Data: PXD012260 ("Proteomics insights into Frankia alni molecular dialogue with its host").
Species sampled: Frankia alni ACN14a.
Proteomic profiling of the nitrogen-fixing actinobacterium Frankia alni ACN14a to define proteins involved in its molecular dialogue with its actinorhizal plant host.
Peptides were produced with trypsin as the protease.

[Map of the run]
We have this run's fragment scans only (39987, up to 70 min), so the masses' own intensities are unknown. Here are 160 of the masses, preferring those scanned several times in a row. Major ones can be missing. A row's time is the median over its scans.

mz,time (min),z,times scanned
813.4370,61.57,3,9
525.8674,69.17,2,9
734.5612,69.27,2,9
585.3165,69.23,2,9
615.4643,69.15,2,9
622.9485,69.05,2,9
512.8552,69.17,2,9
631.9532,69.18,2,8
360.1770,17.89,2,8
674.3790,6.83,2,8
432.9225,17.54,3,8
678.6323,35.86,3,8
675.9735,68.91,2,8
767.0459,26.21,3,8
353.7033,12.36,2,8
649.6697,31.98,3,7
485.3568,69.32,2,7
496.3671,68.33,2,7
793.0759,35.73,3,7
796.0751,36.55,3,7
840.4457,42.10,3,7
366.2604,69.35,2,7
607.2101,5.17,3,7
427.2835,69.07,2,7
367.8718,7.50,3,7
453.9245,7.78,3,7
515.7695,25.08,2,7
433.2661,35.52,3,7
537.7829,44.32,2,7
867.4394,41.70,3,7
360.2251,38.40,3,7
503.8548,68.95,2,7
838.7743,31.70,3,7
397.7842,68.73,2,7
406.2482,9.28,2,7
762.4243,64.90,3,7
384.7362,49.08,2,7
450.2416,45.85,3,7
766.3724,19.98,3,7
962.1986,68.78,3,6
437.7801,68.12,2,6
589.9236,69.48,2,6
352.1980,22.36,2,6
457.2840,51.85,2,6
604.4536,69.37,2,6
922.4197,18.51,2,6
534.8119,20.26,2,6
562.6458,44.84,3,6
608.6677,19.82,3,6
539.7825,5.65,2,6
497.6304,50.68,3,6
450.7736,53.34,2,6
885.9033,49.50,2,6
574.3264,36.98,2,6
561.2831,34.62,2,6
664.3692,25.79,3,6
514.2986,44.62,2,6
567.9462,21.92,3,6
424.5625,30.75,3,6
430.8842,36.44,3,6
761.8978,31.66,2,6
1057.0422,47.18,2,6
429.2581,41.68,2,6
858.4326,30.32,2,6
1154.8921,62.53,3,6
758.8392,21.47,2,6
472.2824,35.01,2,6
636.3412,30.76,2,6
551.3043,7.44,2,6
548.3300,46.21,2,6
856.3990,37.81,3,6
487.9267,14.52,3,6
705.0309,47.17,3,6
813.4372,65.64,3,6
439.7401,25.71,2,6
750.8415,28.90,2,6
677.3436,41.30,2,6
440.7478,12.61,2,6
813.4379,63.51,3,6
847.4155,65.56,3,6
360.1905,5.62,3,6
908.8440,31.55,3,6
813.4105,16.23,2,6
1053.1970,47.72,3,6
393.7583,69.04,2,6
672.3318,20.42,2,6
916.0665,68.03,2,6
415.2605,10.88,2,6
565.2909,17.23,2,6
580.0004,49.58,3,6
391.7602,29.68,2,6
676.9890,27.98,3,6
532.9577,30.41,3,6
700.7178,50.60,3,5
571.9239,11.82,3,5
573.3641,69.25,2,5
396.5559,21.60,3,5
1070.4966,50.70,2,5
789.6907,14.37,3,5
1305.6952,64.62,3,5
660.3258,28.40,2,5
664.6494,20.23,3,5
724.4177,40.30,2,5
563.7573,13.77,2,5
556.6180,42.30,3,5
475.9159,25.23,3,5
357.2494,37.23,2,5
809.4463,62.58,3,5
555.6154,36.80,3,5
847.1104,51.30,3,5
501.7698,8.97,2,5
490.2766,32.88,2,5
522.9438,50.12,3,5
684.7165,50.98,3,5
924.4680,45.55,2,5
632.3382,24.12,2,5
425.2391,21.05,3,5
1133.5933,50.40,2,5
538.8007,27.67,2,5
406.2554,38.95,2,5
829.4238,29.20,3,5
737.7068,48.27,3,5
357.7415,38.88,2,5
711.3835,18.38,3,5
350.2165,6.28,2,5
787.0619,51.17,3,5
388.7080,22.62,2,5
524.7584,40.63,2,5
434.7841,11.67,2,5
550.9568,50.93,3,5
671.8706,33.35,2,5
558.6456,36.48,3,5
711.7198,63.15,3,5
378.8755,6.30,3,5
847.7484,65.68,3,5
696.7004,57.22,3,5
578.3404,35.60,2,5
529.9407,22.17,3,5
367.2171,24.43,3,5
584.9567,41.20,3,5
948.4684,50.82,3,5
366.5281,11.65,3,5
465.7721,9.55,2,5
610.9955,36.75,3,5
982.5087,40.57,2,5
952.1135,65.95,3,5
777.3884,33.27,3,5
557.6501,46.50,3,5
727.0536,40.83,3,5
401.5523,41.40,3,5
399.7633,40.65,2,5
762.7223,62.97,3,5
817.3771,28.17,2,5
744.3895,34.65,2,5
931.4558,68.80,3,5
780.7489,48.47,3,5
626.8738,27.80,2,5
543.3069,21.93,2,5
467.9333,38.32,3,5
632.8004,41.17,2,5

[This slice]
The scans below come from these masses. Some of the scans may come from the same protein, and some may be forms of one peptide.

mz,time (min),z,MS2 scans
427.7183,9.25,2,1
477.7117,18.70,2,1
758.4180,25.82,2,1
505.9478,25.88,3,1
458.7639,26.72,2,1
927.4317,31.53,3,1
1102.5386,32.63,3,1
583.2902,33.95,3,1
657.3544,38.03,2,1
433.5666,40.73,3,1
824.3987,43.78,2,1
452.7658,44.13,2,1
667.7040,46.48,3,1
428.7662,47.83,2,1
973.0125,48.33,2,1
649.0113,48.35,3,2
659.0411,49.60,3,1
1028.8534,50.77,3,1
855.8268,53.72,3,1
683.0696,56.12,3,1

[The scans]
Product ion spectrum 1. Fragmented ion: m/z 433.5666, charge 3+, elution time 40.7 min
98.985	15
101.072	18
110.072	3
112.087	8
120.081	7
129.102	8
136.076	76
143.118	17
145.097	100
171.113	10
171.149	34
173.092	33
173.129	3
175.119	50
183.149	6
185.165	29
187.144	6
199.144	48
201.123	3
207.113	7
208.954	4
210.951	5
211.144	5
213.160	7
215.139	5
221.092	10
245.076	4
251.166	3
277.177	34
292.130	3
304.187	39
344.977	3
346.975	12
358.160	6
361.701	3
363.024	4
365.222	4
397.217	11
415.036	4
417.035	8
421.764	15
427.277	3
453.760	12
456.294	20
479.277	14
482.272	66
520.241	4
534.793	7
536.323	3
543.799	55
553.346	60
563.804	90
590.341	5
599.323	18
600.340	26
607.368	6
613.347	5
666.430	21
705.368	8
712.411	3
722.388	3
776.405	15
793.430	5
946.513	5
Peak identities: 145.10 (a2); 563.80 (y9++); 136.08 (imm Y); 482.27 (y8++); 175.12 (y1); 304.19 (y4++); 173.09 (b2); 599.32 (y10++); 143.12 (internal GI-CO); 776.41 (y6-NH3); 453.76 (y7++); 397.22 (y6++); 171.11 (internal GI); 221.09 (internal YG); 112.09 (imm R-NH3); 705.37 (y5-NH3); 607.37 (y4); 590.34 (y4-NH3); 793.43 (y6); 946.51 (y8-NH3); 722.39 (y5); 427.28 (y3-NH3); 292.13 (internal AYG); 361.70 (y5++)
Candidates, best first: {"TAYGIADYLRR": "99%"}
From: CoA-binding enzyme (FRAAL5058, Q0RFP3)

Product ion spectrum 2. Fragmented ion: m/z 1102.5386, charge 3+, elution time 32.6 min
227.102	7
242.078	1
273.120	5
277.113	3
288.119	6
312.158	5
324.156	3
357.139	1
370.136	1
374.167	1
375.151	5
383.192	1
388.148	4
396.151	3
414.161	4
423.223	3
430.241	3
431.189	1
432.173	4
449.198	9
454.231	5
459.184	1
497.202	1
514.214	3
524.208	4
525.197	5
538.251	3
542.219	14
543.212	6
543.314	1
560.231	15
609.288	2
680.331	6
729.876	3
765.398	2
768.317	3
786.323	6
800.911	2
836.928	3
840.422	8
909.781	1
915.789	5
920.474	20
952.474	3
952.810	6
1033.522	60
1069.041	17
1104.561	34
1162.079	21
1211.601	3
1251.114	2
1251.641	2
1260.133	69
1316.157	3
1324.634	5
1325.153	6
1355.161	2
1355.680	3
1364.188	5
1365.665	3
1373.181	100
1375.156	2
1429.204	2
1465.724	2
Peak identities: 1373.18 (y31++); 1260.13 (y29++); 1033.52 (y24++); 1104.56 (y26++); 1162.08 (y27++); 920.47 (y22++); 1069.04 (y25++); 560.23 (b6); 542.22 (b6-H2O); 227.10 (internal PE); 786.32 (b8); 288.12 (b3); 1364.19 (y31-H2O++); 312.16 (internal PVD); 375.15 (b4); 454.23 (internal PVDAA); 273.12 (internal SGQ); 388.15 (internal DSGQ); 414.16 (b5-H2O); 432.17 (b5); 538.25 (internal PEPVD); 1211.60 (y28++); 324.16 (internal PEP); 423.22 (internal PEPV); 729.88 (y17++); 430.24 (y4); 768.32 (b8-H2O); 800.91 (y19++); 609.29 (internal PEPVDA); 1465.72 (y33++); 765.40 (y18++); 383.19 (internal PVDA); 357.14 (b4-H2O)
Candidates, best first: {"TADSGQPEPVDAAPEPAAAASGSTGGAAGGGRLPASR selected as M+1": "90%"}
From: Dihydrolipoamide acetyltransferase component of pyruvate dehydrogenase complex (aceF, Q0RUI8)

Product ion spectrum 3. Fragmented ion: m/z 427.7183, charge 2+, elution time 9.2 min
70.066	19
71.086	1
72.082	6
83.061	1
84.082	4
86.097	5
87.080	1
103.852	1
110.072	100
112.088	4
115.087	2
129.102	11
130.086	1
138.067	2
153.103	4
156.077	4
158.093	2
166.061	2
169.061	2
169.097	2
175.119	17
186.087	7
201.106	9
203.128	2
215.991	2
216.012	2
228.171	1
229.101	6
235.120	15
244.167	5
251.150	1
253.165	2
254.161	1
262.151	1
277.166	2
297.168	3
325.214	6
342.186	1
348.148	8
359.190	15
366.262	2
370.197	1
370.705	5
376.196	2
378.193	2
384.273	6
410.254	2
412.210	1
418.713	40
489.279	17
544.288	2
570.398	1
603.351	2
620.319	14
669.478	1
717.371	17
Peak identities: 110.07 (imm H); 418.71 (precursor-H2O++); 70.07 (imm P); 717.37 (y6); 489.28 (y4); 175.12 (y1); 235.12 (b2); 359.19 (y6++); 620.32 (y5); 201.11 (internal PM-CO); 348.15 (b3-H2O); 229.10 (internal PM); 86.10 (imm L/I); 112.09 (imm R-NH3); 376.20 (y3); 158.09 (y1-NH3); 342.19 (internal PMI); 262.15 (y2)
Candidates, best first: {"HPMINSR": "99%"}
From: Dihydrolipoamide acetyltransferase component of pyruvate dehydrogenase complex (aceF, Q0RUI8)

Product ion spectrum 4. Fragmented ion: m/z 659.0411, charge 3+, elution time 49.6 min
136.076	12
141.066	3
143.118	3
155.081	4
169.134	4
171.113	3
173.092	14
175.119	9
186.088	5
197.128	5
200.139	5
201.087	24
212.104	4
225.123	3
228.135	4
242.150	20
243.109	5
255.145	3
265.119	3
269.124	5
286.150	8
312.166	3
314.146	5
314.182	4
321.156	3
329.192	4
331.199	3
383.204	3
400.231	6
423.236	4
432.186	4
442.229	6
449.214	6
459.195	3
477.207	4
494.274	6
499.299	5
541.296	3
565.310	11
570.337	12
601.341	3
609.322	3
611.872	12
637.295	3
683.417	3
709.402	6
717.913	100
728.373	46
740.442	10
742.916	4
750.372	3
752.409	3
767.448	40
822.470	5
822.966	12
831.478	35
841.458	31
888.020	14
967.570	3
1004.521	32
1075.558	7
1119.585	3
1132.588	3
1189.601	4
Peak identities: 717.91 (y14++); 767.45 (y15++); 831.48 (y16++); 201.09 (b2); 242.15 (internal IQ); 888.02 (y17++); 173.09 (a2); 570.34 (y6); 822.97 (y16-NH3++); 611.87 (y12++); 740.44 (y8); 175.12 (y1); 400.23 (y4); 442.23 (b4); 709.40 (y14-NH3++); 499.30 (y5); 197.13 (internal VP); 200.14 (internal QV-CO); 822.47 (y16-H2O++); 155.08 (internal GP); 169.13 (internal VP-CO); 329.19 (y3); 228.14 (internal QV); 541.30 (b5); 312.17 (y3-NH3); 143.12 (internal LG-CO); 967.57 (y10); 171.11 (internal LG); 683.42 (y7); 255.15 (y2-NH3); 383.20 (y4-NH3)
Candidates, best first: {"AEIQVPDRVNLGIAVAGPR": "99%"}
From: Dihydrolipoamide acetyltransferase component of pyruvate dehydrogenase complex (aceF, Q0RUI8)
Further peaks fit a co-eluting peptide: GAGGAYIYAAFTR (2+), giving 186.09 (b3); 243.11 (b4); 314.15 (b5); 423.24 (y3); 477.21 (b6); 494.27 (y4); 565.31 (y5); 728.37 (y6); 841.46 (y7); 1004.52 (y8); 1075.56 (y9); 1189.60 (y11)

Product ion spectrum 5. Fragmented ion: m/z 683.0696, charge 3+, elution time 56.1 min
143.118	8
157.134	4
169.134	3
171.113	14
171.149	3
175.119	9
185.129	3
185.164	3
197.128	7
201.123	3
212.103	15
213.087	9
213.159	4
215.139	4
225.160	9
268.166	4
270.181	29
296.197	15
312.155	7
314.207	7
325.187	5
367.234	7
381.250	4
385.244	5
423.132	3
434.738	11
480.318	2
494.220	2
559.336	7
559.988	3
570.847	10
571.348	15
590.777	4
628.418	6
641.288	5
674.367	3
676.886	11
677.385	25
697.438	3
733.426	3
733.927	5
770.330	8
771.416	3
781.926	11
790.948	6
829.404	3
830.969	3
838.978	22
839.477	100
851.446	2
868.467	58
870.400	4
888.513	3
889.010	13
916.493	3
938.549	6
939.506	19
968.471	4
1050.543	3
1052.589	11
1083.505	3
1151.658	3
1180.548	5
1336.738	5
Peak identities: 839.48 (y16++); 270.18 (b3); 677.39 (b7-NH3); 296.20 (internal VVP); 571.35 (y11++ isotope); 171.11 (b2); 889.01 (y17++); 676.89 (y13++); 781.93 (y15-H2O++); 570.85 (y11++); 175.12 (y1); 213.09 (internal PN[Deamidated]); 143.12 (a2); 312.16 (internal VPN[Deamidated]); 197.13 (internal VP); 938.55 (y18++); 790.95 (y15++); 628.42 (y6); 733.93 (y14++ isotope); 213.16 (internal LV); 157.13 (internal LA-CO); 830.97 (y16-NH3++); 185.13 (internal LA); 185.16 (internal LV-CO); 733.43 (y14++); 169.13 (internal VP-CO)
Candidates, best first: {"GLVVPN[Deamidated]IPDAGRLDLVGLAR selected as M+1": "70%", "GLVVPNIPDAGRLDLVGLAR selected as M+2": "20%"}
Either deamidation, or the instrument picked a heavier isotope.
From: Dihydrolipoamide acetyltransferase component of pyruvate dehydrogenase complex (aceF, Q0RUI8)

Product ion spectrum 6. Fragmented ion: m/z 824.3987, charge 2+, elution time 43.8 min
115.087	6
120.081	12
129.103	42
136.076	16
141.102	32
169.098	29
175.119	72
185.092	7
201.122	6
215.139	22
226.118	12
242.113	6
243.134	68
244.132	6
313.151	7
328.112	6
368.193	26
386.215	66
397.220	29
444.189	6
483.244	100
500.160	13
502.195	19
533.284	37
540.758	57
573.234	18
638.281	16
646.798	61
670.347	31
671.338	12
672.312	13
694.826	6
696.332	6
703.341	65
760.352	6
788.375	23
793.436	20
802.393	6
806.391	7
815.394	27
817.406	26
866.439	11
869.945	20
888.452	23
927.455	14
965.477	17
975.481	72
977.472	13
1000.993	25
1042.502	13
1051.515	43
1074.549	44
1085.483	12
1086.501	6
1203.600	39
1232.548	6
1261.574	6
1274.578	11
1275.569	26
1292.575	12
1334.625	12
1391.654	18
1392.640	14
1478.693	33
Peak identities: 175.12 (y1); 975.48 (y8); 386.22 (y3); 1074.55 (y9); 1203.60 (y10); 533.28 (y4); 1478.69 (y13); 141.10 (a2); 670.35 (y5); 169.10 (b2); 817.41 (y6); 888.45 (y7); 788.38 (y14++); 502.20 (internal PSGME); 573.23 (b6); 1391.65 (y12); 1334.63 (y11); 120.08 (imm F); 313.15 (b4); 185.09 (internal PS); 242.11 (internal PSG); 696.33 (y12++); 444.19 (b5); 1261.57 (b12)
Candidates, best first: {"APSGMEVSAFHFPNR selected as M+1": "90%"}
From: Uncharacterized protein (FRAAL1216, Q0RRE2)

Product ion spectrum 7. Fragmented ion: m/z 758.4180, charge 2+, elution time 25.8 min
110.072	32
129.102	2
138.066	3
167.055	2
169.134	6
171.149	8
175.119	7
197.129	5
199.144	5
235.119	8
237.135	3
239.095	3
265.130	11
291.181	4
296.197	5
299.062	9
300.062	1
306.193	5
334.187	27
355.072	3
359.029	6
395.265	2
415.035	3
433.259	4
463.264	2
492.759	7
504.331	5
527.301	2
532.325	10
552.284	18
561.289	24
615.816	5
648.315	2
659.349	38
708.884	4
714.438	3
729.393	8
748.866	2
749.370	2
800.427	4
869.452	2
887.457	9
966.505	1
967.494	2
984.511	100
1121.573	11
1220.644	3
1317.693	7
Peak identities: 984.51 (y10); 659.35 (y13++); 110.07 (imm H); 334.19 (internal PVH); 561.29 (y11++); 552.28 (y11-H2O++); 1121.57 (y11); 532.33 (b5); 887.46 (y9); 235.12 (internal HP); 729.39 (y7); 171.15 (a2); 175.12 (y1); 1317.69 (y13); 492.76 (y10++); 169.13 (internal VP-CO); 199.14 (b2); 197.13 (internal VP); 296.20 (b3); 504.33 (a5); 433.26 (internal VPVH); 708.88 (y14++); 800.43 (y8); 237.14 (internal VH); 1220.64 (y12); 967.49 (y10-NH3); 395.27 (b4); 869.45 (y9-H2O); 966.51 (y10-H2O)
Candidates, best first: {"VVPVHPSAPTVAGER": "99%"}
From: CoA-binding enzyme (FRAAL5058, Q0RFP3)

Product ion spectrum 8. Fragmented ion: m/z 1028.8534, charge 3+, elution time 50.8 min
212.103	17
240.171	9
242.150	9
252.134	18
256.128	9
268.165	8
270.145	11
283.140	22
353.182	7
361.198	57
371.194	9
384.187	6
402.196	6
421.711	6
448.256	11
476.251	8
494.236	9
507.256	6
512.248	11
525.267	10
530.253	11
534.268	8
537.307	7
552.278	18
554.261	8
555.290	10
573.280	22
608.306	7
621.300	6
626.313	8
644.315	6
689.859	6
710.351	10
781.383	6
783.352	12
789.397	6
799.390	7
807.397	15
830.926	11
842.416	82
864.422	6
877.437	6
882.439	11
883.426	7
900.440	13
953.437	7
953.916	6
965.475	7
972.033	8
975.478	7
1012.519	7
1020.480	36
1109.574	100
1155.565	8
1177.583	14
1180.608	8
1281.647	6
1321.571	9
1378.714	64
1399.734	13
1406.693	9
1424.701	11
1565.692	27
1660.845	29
Peak identities: 1109.57 (y10); 842.42 (y7); 1378.71 (y13); 361.20 (y2); 1660.85 (y16); 573.28 (y4); 283.14 (internal APN); 252.13 (internal APT-H2O); 552.28 (internal PTAPNA); 212.10 (internal PN); 900.44 (b10); 882.44 (b10-H2O); 512.25 (b6-H2O); 530.25 (b6); 830.93 (y16++); 1424.70 (b16); 270.15 (internal APT); 710.35 (b8-H2O); 525.27 (internal PASPTA); 555.29 (y10++); 1406.69 (b16-H2O); 371.19 (internal PTAT); 256.13 (b3-H2O); 268.17 (internal PGL); 1180.61 (y11); 1155.57 (b13); 799.39 (b9); 537.31 (internal PTAPGL); 353.18 (internal PASP); 1012.52 (y9); 781.38 (b9-H2O); 402.20 (b4); 689.86 (y13++); 384.19 (b4-H2O); 1281.65 (y12); 421.71 (y7++); 644.32 (y5)
Candidates, best first: {"TTAQGAPTATPASPTAPNAPTAPGLPTAPDWR": "90%"}
From: Dihydrolipoamide acetyltransferase component of pyruvate dehydrogenase complex (aceF, Q0RUI8)

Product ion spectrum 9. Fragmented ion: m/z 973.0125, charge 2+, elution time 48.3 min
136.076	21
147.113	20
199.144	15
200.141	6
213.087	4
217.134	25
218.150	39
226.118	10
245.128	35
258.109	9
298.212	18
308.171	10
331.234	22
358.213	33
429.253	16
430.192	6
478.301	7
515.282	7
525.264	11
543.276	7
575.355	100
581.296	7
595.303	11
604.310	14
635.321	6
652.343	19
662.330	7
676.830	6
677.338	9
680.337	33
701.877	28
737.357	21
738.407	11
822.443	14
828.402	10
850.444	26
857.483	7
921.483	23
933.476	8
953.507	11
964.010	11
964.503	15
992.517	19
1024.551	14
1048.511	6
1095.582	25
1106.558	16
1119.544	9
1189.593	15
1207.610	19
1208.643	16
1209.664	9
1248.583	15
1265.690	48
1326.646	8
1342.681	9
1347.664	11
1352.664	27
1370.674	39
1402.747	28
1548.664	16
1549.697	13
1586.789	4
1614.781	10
Peak identities: 575.36 (y5); 1265.69 (y12); 1370.67 (b14); 218.15 (y2); 245.13 (internal PF); 358.21 (internal PFL); 680.34 (b7); 701.88 (y13++); 1402.75 (y13); 1352.66 (b14-H2O); 850.44 (b9); 217.13 (internal PF-CO); 1095.58 (y10); 921.48 (b10); 331.23 (y3); 136.08 (imm Y); 737.36 (b8); 147.11 (y1); 992.52 (b11); 1207.61 (b13); 652.34 (a7); 429.25 (internal PFLA); 1106.56 (b12); 964.50 (precursor-NH3++); 1189.59 (b13-H2O); 604.31 (b13++); 1024.55 (y9); 822.44 (y7-NH3); 964.01 (precursor-H2O++); 525.26 (b6-H2O); 953.51 (y8); 595.30 (b13-H2O++); 308.17 (internal GLH); 1614.78 (b16); 226.12 (b3-H2O); 1342.68 (a14); 677.34 (b14-H2O++ isotope); 258.11 (internal AEG); 662.33 (b7-H2O); 478.30 (y4); 543.28 (b6); 515.28 (a6); 676.83 (b14-H2O++); 200.14 (y2-H2O); 430.19 (b5); 1586.79 (a16)
Candidates, best first: {"ATAEGLHGLAANTYPFLAK": "99%"}
From: Membrane protein (FRAAL0925, Q0RS74)

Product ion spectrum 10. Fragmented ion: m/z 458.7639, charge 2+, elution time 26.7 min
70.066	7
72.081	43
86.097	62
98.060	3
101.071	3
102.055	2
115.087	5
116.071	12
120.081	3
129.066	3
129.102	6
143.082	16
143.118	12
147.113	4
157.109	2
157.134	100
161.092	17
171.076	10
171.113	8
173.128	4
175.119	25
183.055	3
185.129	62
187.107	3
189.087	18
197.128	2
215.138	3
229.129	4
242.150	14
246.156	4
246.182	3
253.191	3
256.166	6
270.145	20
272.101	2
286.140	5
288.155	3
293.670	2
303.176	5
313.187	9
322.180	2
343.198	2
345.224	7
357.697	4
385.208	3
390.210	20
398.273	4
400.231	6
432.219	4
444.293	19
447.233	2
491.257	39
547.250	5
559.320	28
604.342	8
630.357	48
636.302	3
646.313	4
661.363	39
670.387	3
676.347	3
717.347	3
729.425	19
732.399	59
Peak identities: 157.13 (a2); 86.10 (imm L/I); 185.13 (b2); 732.40 (y8); 491.26 (y5); 661.36 (y7); 175.12 (y1); 390.21 (y4); 242.15 (internal LAG); 143.12 (internal GL-CO); 313.19 (b4); 604.34 (y6); 171.11 (internal GL); 256.17 (b3); 229.13 (y2-NH3); 357.70 (y8-H2O++); 246.16 (y2); 101.07 (internal AG-CO); 129.07 (internal AG); 215.14 (internal LT); 157.11 (y1-H2O); 343.20 (internal AGLT); 322.18 (y7-H2O++); 293.67 (y6-H2O++); 197.13 (internal LT-H2O)
Candidates, best first: {"ALAGLTGSAR": "99%"}
From: Dihydrolipoamide acetyltransferase component of pyruvate dehydrogenase complex (aceF, Q0RUI8)

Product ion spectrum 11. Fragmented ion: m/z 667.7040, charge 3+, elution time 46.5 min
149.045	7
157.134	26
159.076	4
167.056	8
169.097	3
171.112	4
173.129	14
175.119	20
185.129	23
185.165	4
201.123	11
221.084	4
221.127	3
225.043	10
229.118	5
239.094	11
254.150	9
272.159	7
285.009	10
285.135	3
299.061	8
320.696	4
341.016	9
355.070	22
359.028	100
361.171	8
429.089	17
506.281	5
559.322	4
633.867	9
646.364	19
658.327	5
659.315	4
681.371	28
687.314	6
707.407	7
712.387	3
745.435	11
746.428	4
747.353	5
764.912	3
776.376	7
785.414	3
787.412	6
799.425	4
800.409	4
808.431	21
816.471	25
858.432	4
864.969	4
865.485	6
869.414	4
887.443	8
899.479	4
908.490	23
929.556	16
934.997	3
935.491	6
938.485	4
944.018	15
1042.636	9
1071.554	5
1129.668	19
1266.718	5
Peak identities: none
Candidates, best first: no peptide assigned

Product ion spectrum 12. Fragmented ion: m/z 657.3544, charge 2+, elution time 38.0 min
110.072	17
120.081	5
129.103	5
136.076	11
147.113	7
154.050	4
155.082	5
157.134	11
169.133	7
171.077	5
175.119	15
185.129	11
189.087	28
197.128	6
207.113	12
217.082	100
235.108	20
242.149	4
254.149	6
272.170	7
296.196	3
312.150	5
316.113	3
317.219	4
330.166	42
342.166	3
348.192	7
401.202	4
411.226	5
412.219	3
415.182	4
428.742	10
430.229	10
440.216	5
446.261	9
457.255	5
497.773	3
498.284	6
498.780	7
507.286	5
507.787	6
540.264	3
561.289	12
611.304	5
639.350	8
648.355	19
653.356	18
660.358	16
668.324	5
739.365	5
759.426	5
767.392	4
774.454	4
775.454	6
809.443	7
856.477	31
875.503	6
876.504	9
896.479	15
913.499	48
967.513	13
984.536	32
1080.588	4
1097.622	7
Peak identities: 217.08 (b2); 913.50 (y9); 330.17 (b3); 984.54 (y10); 856.48 (y8); 189.09 (a2); 660.36 (y6); 896.48 (y9-NH3); 967.51 (y10-NH3); 561.29 (y5); 185.13 (internal LA); 157.13 (internal LA-CO); 428.74 (y8++); 446.26 (y4); 169.13 (internal PV-CO); 1097.62 (y11); 147.11 (y1); 254.15 (internal GPV); 197.13 (internal PV); 611.30 (internal PVVDEA); 155.08 (internal GP); 759.43 (y7); 457.26 (y9++); 129.10 (y1-H2O); 411.23 (internal PVVD); 440.22 (b5-H2O); 401.20 (b4); 242.15 (internal LAG); 1080.59 (y11-NH3); 317.22 (y3); 415.18 (internal VDEA); 316.11 (internal DEA); 540.26 (internal PVVDE); 296.20 (internal PVV)
Candidates, best first: {"SELAGPVVDEAVK": "99%"}
From: CoA-binding enzyme (FRAAL5058, Q0RFP3)

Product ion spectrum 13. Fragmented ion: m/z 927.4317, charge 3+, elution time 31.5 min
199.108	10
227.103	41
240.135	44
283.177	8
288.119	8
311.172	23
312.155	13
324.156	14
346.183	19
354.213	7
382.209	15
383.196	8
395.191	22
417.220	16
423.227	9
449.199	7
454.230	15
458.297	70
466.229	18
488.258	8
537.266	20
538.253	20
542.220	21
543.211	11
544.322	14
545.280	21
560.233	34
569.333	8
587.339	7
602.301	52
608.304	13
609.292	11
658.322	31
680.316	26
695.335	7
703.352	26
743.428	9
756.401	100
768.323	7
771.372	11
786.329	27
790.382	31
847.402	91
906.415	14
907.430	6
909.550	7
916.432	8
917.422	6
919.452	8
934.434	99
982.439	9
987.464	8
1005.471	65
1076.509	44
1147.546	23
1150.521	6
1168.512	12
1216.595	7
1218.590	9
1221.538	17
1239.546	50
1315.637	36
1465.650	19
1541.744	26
Peak identities: 934.43 (y12); 847.40 (y11); 1005.47 (y13); 602.30 (y8); 1239.55 (b13); 1076.51 (y14); 240.14 (internal AAP); 227.10 (internal PE); 1315.64 (y17); 560.23 (b6); 790.38 (y10); 658.32 (y17++); 786.33 (b8); 703.35 (y9); 1541.74 (y19); 1147.55 (y15); 311.17 (internal PAAA); 395.19 (internal APEP); 545.28 (y7); 542.22 (b6-H2O); 537.27 (internal PEPAAA); 538.25 (internal PEPVD); 1465.65 (b15); 346.18 (y4); 466.23 (internal PEPAA); 1221.54 (b13-H2O); 417.22 (y5); 454.23 (internal PVDAA); 382.21 (internal PAAAA); 324.16 (internal PEP); 312.16 (internal PVD); 1168.51 (b12); 543.21 (b6-NH3); 771.37 (y19++); 609.29 (internal PEPVDA); 199.11 (internal PE-CO); 982.44 (b10); 1218.59 (y16); 423.23 (internal PEPV); 916.43 (y12-H2O); 488.26 (y6); 288.12 (b3); 987.46 (y13-H2O); 768.32 (b8-H2O)
Candidates, best first: {"TADSGQPEPVDAAPEPAAAASGSTGGAAGGGR": "99%"}
From: Dihydrolipoamide acetyltransferase component of pyruvate dehydrogenase complex (aceF, Q0RUI8)

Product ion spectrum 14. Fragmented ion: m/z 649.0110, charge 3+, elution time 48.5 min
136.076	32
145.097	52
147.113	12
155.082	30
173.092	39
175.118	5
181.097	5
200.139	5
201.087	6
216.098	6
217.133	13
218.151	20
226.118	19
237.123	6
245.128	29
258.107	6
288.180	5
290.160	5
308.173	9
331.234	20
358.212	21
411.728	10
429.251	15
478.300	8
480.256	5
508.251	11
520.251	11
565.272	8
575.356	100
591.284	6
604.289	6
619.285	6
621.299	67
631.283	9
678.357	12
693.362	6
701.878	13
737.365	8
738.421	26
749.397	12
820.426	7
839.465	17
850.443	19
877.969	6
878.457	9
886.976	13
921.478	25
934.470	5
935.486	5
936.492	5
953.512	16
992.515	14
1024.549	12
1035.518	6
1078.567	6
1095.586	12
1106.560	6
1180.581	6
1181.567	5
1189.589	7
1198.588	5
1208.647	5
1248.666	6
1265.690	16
Same neutral mass as scan 9, at another charge and at about the same time. Shared peaks include that scan's y3, y4, y5, y8, y9, y10, y12 and y13++.
Peak identities: 575.36 (y5); 145.10 (a2); 173.09 (b2); 136.08 (imm Y); 155.08 (b2-H2O); 245.13 (internal PF); 738.42 (y6); 921.48 (b10); 358.21 (internal PFL); 218.15 (y2); 331.23 (y3); 226.12 (b3-H2O); 850.44 (b9); 839.47 (y7); 953.51 (y8); 1265.69 (y12); 429.25 (internal PFLA); 992.52 (b11); 217.13 (internal PF-CO); 701.88 (y13++); 886.98 (y17++); 147.11 (y1); 1095.59 (y10); 1024.55 (y9); 411.73 (y7-NH3++); 308.17 (internal GLH); 878.46 (y17-NH3++); 478.30 (y4); 737.37 (b8); 1189.59 (b13-H2O); 201.09 (internal AE); 258.11 (internal AEG); 216.10 (internal NT); 1106.56 (b12); 693.36 (y13-NH3++); 1248.67 (y12-NH3); 1078.57 (y10-NH3); 877.97 (y17-H2O++); 936.49 (y8-NH3); 200.14 (y2-H2O); 288.18 (y5++)
Candidates, best first: {"ATAEGLHGLAANTYPFLAK": "99%"}
From: Membrane protein (FRAAL0925, Q0RS74)

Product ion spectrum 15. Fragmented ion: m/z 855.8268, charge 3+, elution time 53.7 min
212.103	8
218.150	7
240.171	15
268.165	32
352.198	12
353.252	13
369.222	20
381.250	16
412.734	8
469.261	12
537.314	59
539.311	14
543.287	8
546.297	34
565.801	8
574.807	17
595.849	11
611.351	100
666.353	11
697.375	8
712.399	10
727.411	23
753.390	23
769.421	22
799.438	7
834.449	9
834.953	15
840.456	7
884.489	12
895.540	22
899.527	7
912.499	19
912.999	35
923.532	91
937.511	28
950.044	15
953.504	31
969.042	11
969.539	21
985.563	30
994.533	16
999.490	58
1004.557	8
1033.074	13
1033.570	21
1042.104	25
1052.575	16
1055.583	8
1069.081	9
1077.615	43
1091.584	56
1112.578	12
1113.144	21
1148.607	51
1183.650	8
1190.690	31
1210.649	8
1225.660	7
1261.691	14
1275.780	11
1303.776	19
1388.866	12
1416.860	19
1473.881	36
Peak identities: 611.35 (y6); 923.53 (b9); 1091.58 (y12); 1148.61 (y13); 1077.62 (b11); 1473.88 (b15); 546.30 (y12++); 268.17 (internal APV); 1190.69 (b12); 937.51 (y10); 727.41 (b7); 769.42 (y8); 895.54 (a9); 969.54 (b21-NH3++ isotope); 1303.78 (b13); 1416.86 (b14); 574.81 (y13++); 994.53 (y11); 381.25 (internal LAPV); 1261.69 (y14); 539.31 (b11++); 1388.87 (a14); 469.26 (y10++); 1275.78 (a13); 595.85 (b12++); 969.04 (b21-NH3++); 712.40 (y7); 412.73 (b8++); 543.29 (b5); 212.10 (internal GPG); 565.80 (y13-H2O++); 218.15 (y2); 840.46 (y9)
Candidates, best first: {"SLRADLAPVPGLILGPGPAGTPPAQAK selected as M+1": "99%"}
From: Uncharacterized protein (FRAAL2456, Q0RMZ1)

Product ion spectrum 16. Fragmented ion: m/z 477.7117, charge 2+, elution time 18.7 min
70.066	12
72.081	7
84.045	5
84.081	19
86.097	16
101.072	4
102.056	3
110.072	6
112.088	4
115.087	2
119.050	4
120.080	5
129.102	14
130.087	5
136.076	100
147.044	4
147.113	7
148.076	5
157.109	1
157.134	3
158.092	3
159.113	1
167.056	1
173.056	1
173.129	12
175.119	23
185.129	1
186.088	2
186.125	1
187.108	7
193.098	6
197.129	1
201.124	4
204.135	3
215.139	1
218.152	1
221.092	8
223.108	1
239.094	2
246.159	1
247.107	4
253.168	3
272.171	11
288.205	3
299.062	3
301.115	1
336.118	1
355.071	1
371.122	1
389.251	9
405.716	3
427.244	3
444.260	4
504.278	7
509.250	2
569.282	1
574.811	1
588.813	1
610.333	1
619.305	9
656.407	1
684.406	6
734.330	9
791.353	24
Peak identities: 136.08 (imm Y); 791.35 (y7); 175.12 (y1); 86.10 (imm L/I); 619.31 (y5); 734.33 (y6); 389.25 (y3); 221.09 (b2); 504.28 (y4); 193.10 (a2); 112.09 (imm R-NH3); 158.09 (y1-NH3); 288.21 (y2); 336.12 (b3); 197.13 (internal TI-H2O); 215.14 (internal TI); 173.06 (internal GD); 157.11 (y1-H2O)
Candidates, best first: {"YGDDDTIR": "99%"}
From: CoA-binding enzyme (FRAAL5058, Q0RFP3)

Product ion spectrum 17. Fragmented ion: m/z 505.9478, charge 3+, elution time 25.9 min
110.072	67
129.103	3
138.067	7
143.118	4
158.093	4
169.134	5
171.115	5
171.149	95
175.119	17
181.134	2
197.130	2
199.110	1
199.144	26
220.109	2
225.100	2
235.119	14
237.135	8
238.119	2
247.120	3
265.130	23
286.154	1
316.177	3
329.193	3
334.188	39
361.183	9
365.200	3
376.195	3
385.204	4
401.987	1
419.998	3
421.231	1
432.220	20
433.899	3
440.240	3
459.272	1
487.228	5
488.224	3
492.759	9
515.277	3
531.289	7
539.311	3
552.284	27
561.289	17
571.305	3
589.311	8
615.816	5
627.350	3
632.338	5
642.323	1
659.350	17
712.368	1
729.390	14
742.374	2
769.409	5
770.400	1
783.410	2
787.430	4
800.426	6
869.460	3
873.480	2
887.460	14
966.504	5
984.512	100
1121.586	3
The same neutral mass as scan 7, in a different charge state and at about the same time. Shared peaks include that scan's y1, y7, y8, y9, y10, y10++, y11++ and y13++.
Peak identities: 984.51 (y10); 171.15 (a2); 110.07 (imm H); 334.19 (internal PVH); 552.28 (y11-H2O++); 199.14 (b2); 432.22 (y4); 659.35 (y13++); 175.12 (y1); 561.29 (y11++); 235.12 (internal HP); 729.39 (y7); 887.46 (y9); 361.18 (y3); 492.76 (y10++); 237.14 (internal VH); 589.31 (internal PVHPSA); 531.29 (y5); 800.43 (y8); 632.34 (y6); 171.12 (internal VA); 169.13 (internal VP-CO); 966.50 (y10-H2O); 143.12 (internal VA-CO); 158.09 (y1-NH3); 365.20 (y7++); 197.13 (internal VP); 181.13 (b2-H2O); 712.37 (y7-NH3); 286.15 (y2-H2O)
Candidates, best first: {"VVPVHPSAPTVAGER": "99%"}
From: CoA-binding enzyme (FRAAL5058, Q0RFP3)

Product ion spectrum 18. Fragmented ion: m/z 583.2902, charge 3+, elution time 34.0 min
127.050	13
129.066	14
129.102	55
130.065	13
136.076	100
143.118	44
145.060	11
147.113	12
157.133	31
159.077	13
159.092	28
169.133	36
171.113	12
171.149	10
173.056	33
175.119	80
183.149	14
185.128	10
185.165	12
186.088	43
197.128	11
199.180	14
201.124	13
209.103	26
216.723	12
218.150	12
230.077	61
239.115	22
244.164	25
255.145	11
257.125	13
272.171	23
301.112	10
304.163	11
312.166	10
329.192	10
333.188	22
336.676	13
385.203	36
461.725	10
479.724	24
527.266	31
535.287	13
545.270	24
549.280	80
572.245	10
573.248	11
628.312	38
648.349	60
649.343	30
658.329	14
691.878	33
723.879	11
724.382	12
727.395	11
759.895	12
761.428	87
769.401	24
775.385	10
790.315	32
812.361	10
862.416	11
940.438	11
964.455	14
Peak identities: 136.08 (imm Y); 761.43 (y7); 549.28 (y5); 175.12 (y1); 230.08 (b3); 648.35 (y6); 186.09 (internal GGA); 628.31 (b13++); 169.13 (internal PV-CO); 691.88 (y13-CH4SO++); 173.06 (b2); 790.32 (b8); 272.17 (y2); 129.07 (internal GA); 724.38 (y13++ isotope); 197.13 (internal PV); 145.06 (a2); 723.88 (y13++); 255.15 (y2-NH3); 312.17 (y3-NH3); 329.19 (y3); 301.11 (b4)
Candidates, best first: {"DGGAGERM[Oxidation]PVLVGYGPR selected as M+1": "99%"}
From: Dihydrolipoamide acetyltransferase component of pyruvate dehydrogenase complex (aceF, Q0RUI8)

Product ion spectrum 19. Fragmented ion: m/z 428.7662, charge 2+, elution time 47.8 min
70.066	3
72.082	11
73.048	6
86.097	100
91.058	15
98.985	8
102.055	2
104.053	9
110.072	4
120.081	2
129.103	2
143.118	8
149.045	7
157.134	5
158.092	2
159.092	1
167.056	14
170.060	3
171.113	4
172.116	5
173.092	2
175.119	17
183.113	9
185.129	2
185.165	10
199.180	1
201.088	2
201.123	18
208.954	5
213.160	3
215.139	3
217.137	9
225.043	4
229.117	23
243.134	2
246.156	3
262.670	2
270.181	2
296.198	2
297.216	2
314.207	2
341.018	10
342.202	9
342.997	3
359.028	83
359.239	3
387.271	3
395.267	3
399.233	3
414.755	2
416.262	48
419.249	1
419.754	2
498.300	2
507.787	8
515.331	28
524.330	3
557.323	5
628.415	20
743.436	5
Peak identities: 86.10 (imm L/I); 416.26 (y4); 515.33 (y5); 229.12 (b2); 628.42 (y6); 201.12 (a2); 175.12 (y1); 72.08 (imm V); 185.17 (internal LV-CO); 342.20 (b3); 143.12 (internal GL-CO); 743.44 (y7); 157.13 (internal LA-CO); 171.11 (internal GL); 213.16 (internal LV); 399.23 (y4-NH3); 246.16 (y2); 359.24 (y3); 158.09 (y1-NH3); 270.18 (internal LVG); 185.13 (internal LA); 314.21 (a3)
Candidates, best first: {"LDLVGLAR": "99%"}
From: Dihydrolipoamide acetyltransferase component of pyruvate dehydrogenase complex (aceF, Q0RUI8)

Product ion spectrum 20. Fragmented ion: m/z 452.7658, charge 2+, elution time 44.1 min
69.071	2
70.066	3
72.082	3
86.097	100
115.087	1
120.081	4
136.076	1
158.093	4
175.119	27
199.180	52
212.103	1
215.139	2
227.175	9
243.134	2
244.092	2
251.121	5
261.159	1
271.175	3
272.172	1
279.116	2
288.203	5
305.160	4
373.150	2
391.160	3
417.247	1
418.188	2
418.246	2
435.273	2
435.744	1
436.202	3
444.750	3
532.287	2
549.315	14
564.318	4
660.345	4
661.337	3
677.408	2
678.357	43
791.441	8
Peak identities: 86.10 (imm L/I); 199.18 (a2); 678.36 (y5); 175.12 (y1); 549.32 (y4); 227.18 (b2); 791.44 (y6); 288.20 (y2); 120.08 (imm F); 660.35 (y5-H2O); 158.09 (y1-NH3); 661.34 (y5-NH3); 391.16 (internal ENF); 271.18 (y2-NH3); 244.09 (internal EN); 243.13 (internal IE); 215.14 (internal IE-CO); 435.27 (y3); 418.25 (y3-NH3); 373.15 (internal ENF-H2O); 532.29 (y4-NH3); 261.16 (internal FL)
Candidates, best first: {"IIENFLR": "99%"}
From: Uncharacterized protein (FRAAL2456, Q0RMZ1)

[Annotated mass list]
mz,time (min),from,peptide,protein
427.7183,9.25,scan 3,HPMINSR,aceF
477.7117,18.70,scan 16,YGDDDTIR,CoA-binding enzyme (Q0RFP3)
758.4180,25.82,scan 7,VVPVHPSAPTVAGER,CoA-binding enzyme (Q0RFP3)
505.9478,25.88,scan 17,VVPVHPSAPTVAGER,CoA-binding enzyme (Q0RFP3)
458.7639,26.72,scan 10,ALAGLTGSAR,aceF
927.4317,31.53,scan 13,TADSGQPEPVDAAPEPAAAASGSTGGAAGGGR,aceF
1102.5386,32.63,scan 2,TADSGQPEPVDAAPEPAAAASGSTGGAAGGGRLPASR selected as M+1,aceF
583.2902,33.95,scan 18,DGGAGERM[Oxidation]PVLVGYGPR selected as M+1,aceF
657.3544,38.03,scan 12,SELAGPVVDEAVK,CoA-binding enzyme (Q0RFP3)
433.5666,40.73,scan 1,TAYGIADYLRR,CoA-binding enzyme (Q0RFP3)
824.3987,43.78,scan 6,APSGMEVSAFHFPNR selected as M+1,Uncharacterized protein (Q0RRE2)
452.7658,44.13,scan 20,IIENFLR,Uncharacterized protein (Q0RMZ1)
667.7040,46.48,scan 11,unknown,-
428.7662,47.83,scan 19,LDLVGLAR,aceF
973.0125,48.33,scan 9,ATAEGLHGLAANTYPFLAK,Membrane protein (Q0RS74)
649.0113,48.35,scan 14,ATAEGLHGLAANTYPFLAK,Membrane protein (Q0RS74)
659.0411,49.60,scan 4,AEIQVPDRVNLGIAVAGPR,aceF
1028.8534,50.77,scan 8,TTAQGAPTATPASPTAPNAPTAPGLPTAPDWR,aceF
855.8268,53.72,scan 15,SLRADLAPVPGLILGPGPAGTPPAQAK selected as M+1,Uncharacterized protein (Q0RMZ1)
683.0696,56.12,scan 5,GLVVPN[Deamidated]IPDAGRLDLVGLAR selected as M+1 (uncertain),aceF

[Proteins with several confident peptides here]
- Scans 1, 7, 12, 16 and 17: 4 peptides of CoA-binding enzyme (FRAAL5058, Q0RFP3). These scans cover residues 7-14, 35-45, 50-64 and 85-97 of its 144 residues.
- Scans 2, 3, 4, 5, 8, 10, 13, 18 and 19: 9 peptides of Dihydrolipoamide acetyltransferase component of pyruvate dehydrogenase complex (aceF, Q0RUI8). These scans cover residues 79-132, 238-269, 375-381 and 391-439 of its 537 residues.
- Scans 15 and 20: 2 peptides of Uncharacterized protein (FRAAL2456, Q0RMZ1). These scans cover residues 34-60 and 127-133 of its 137 residues.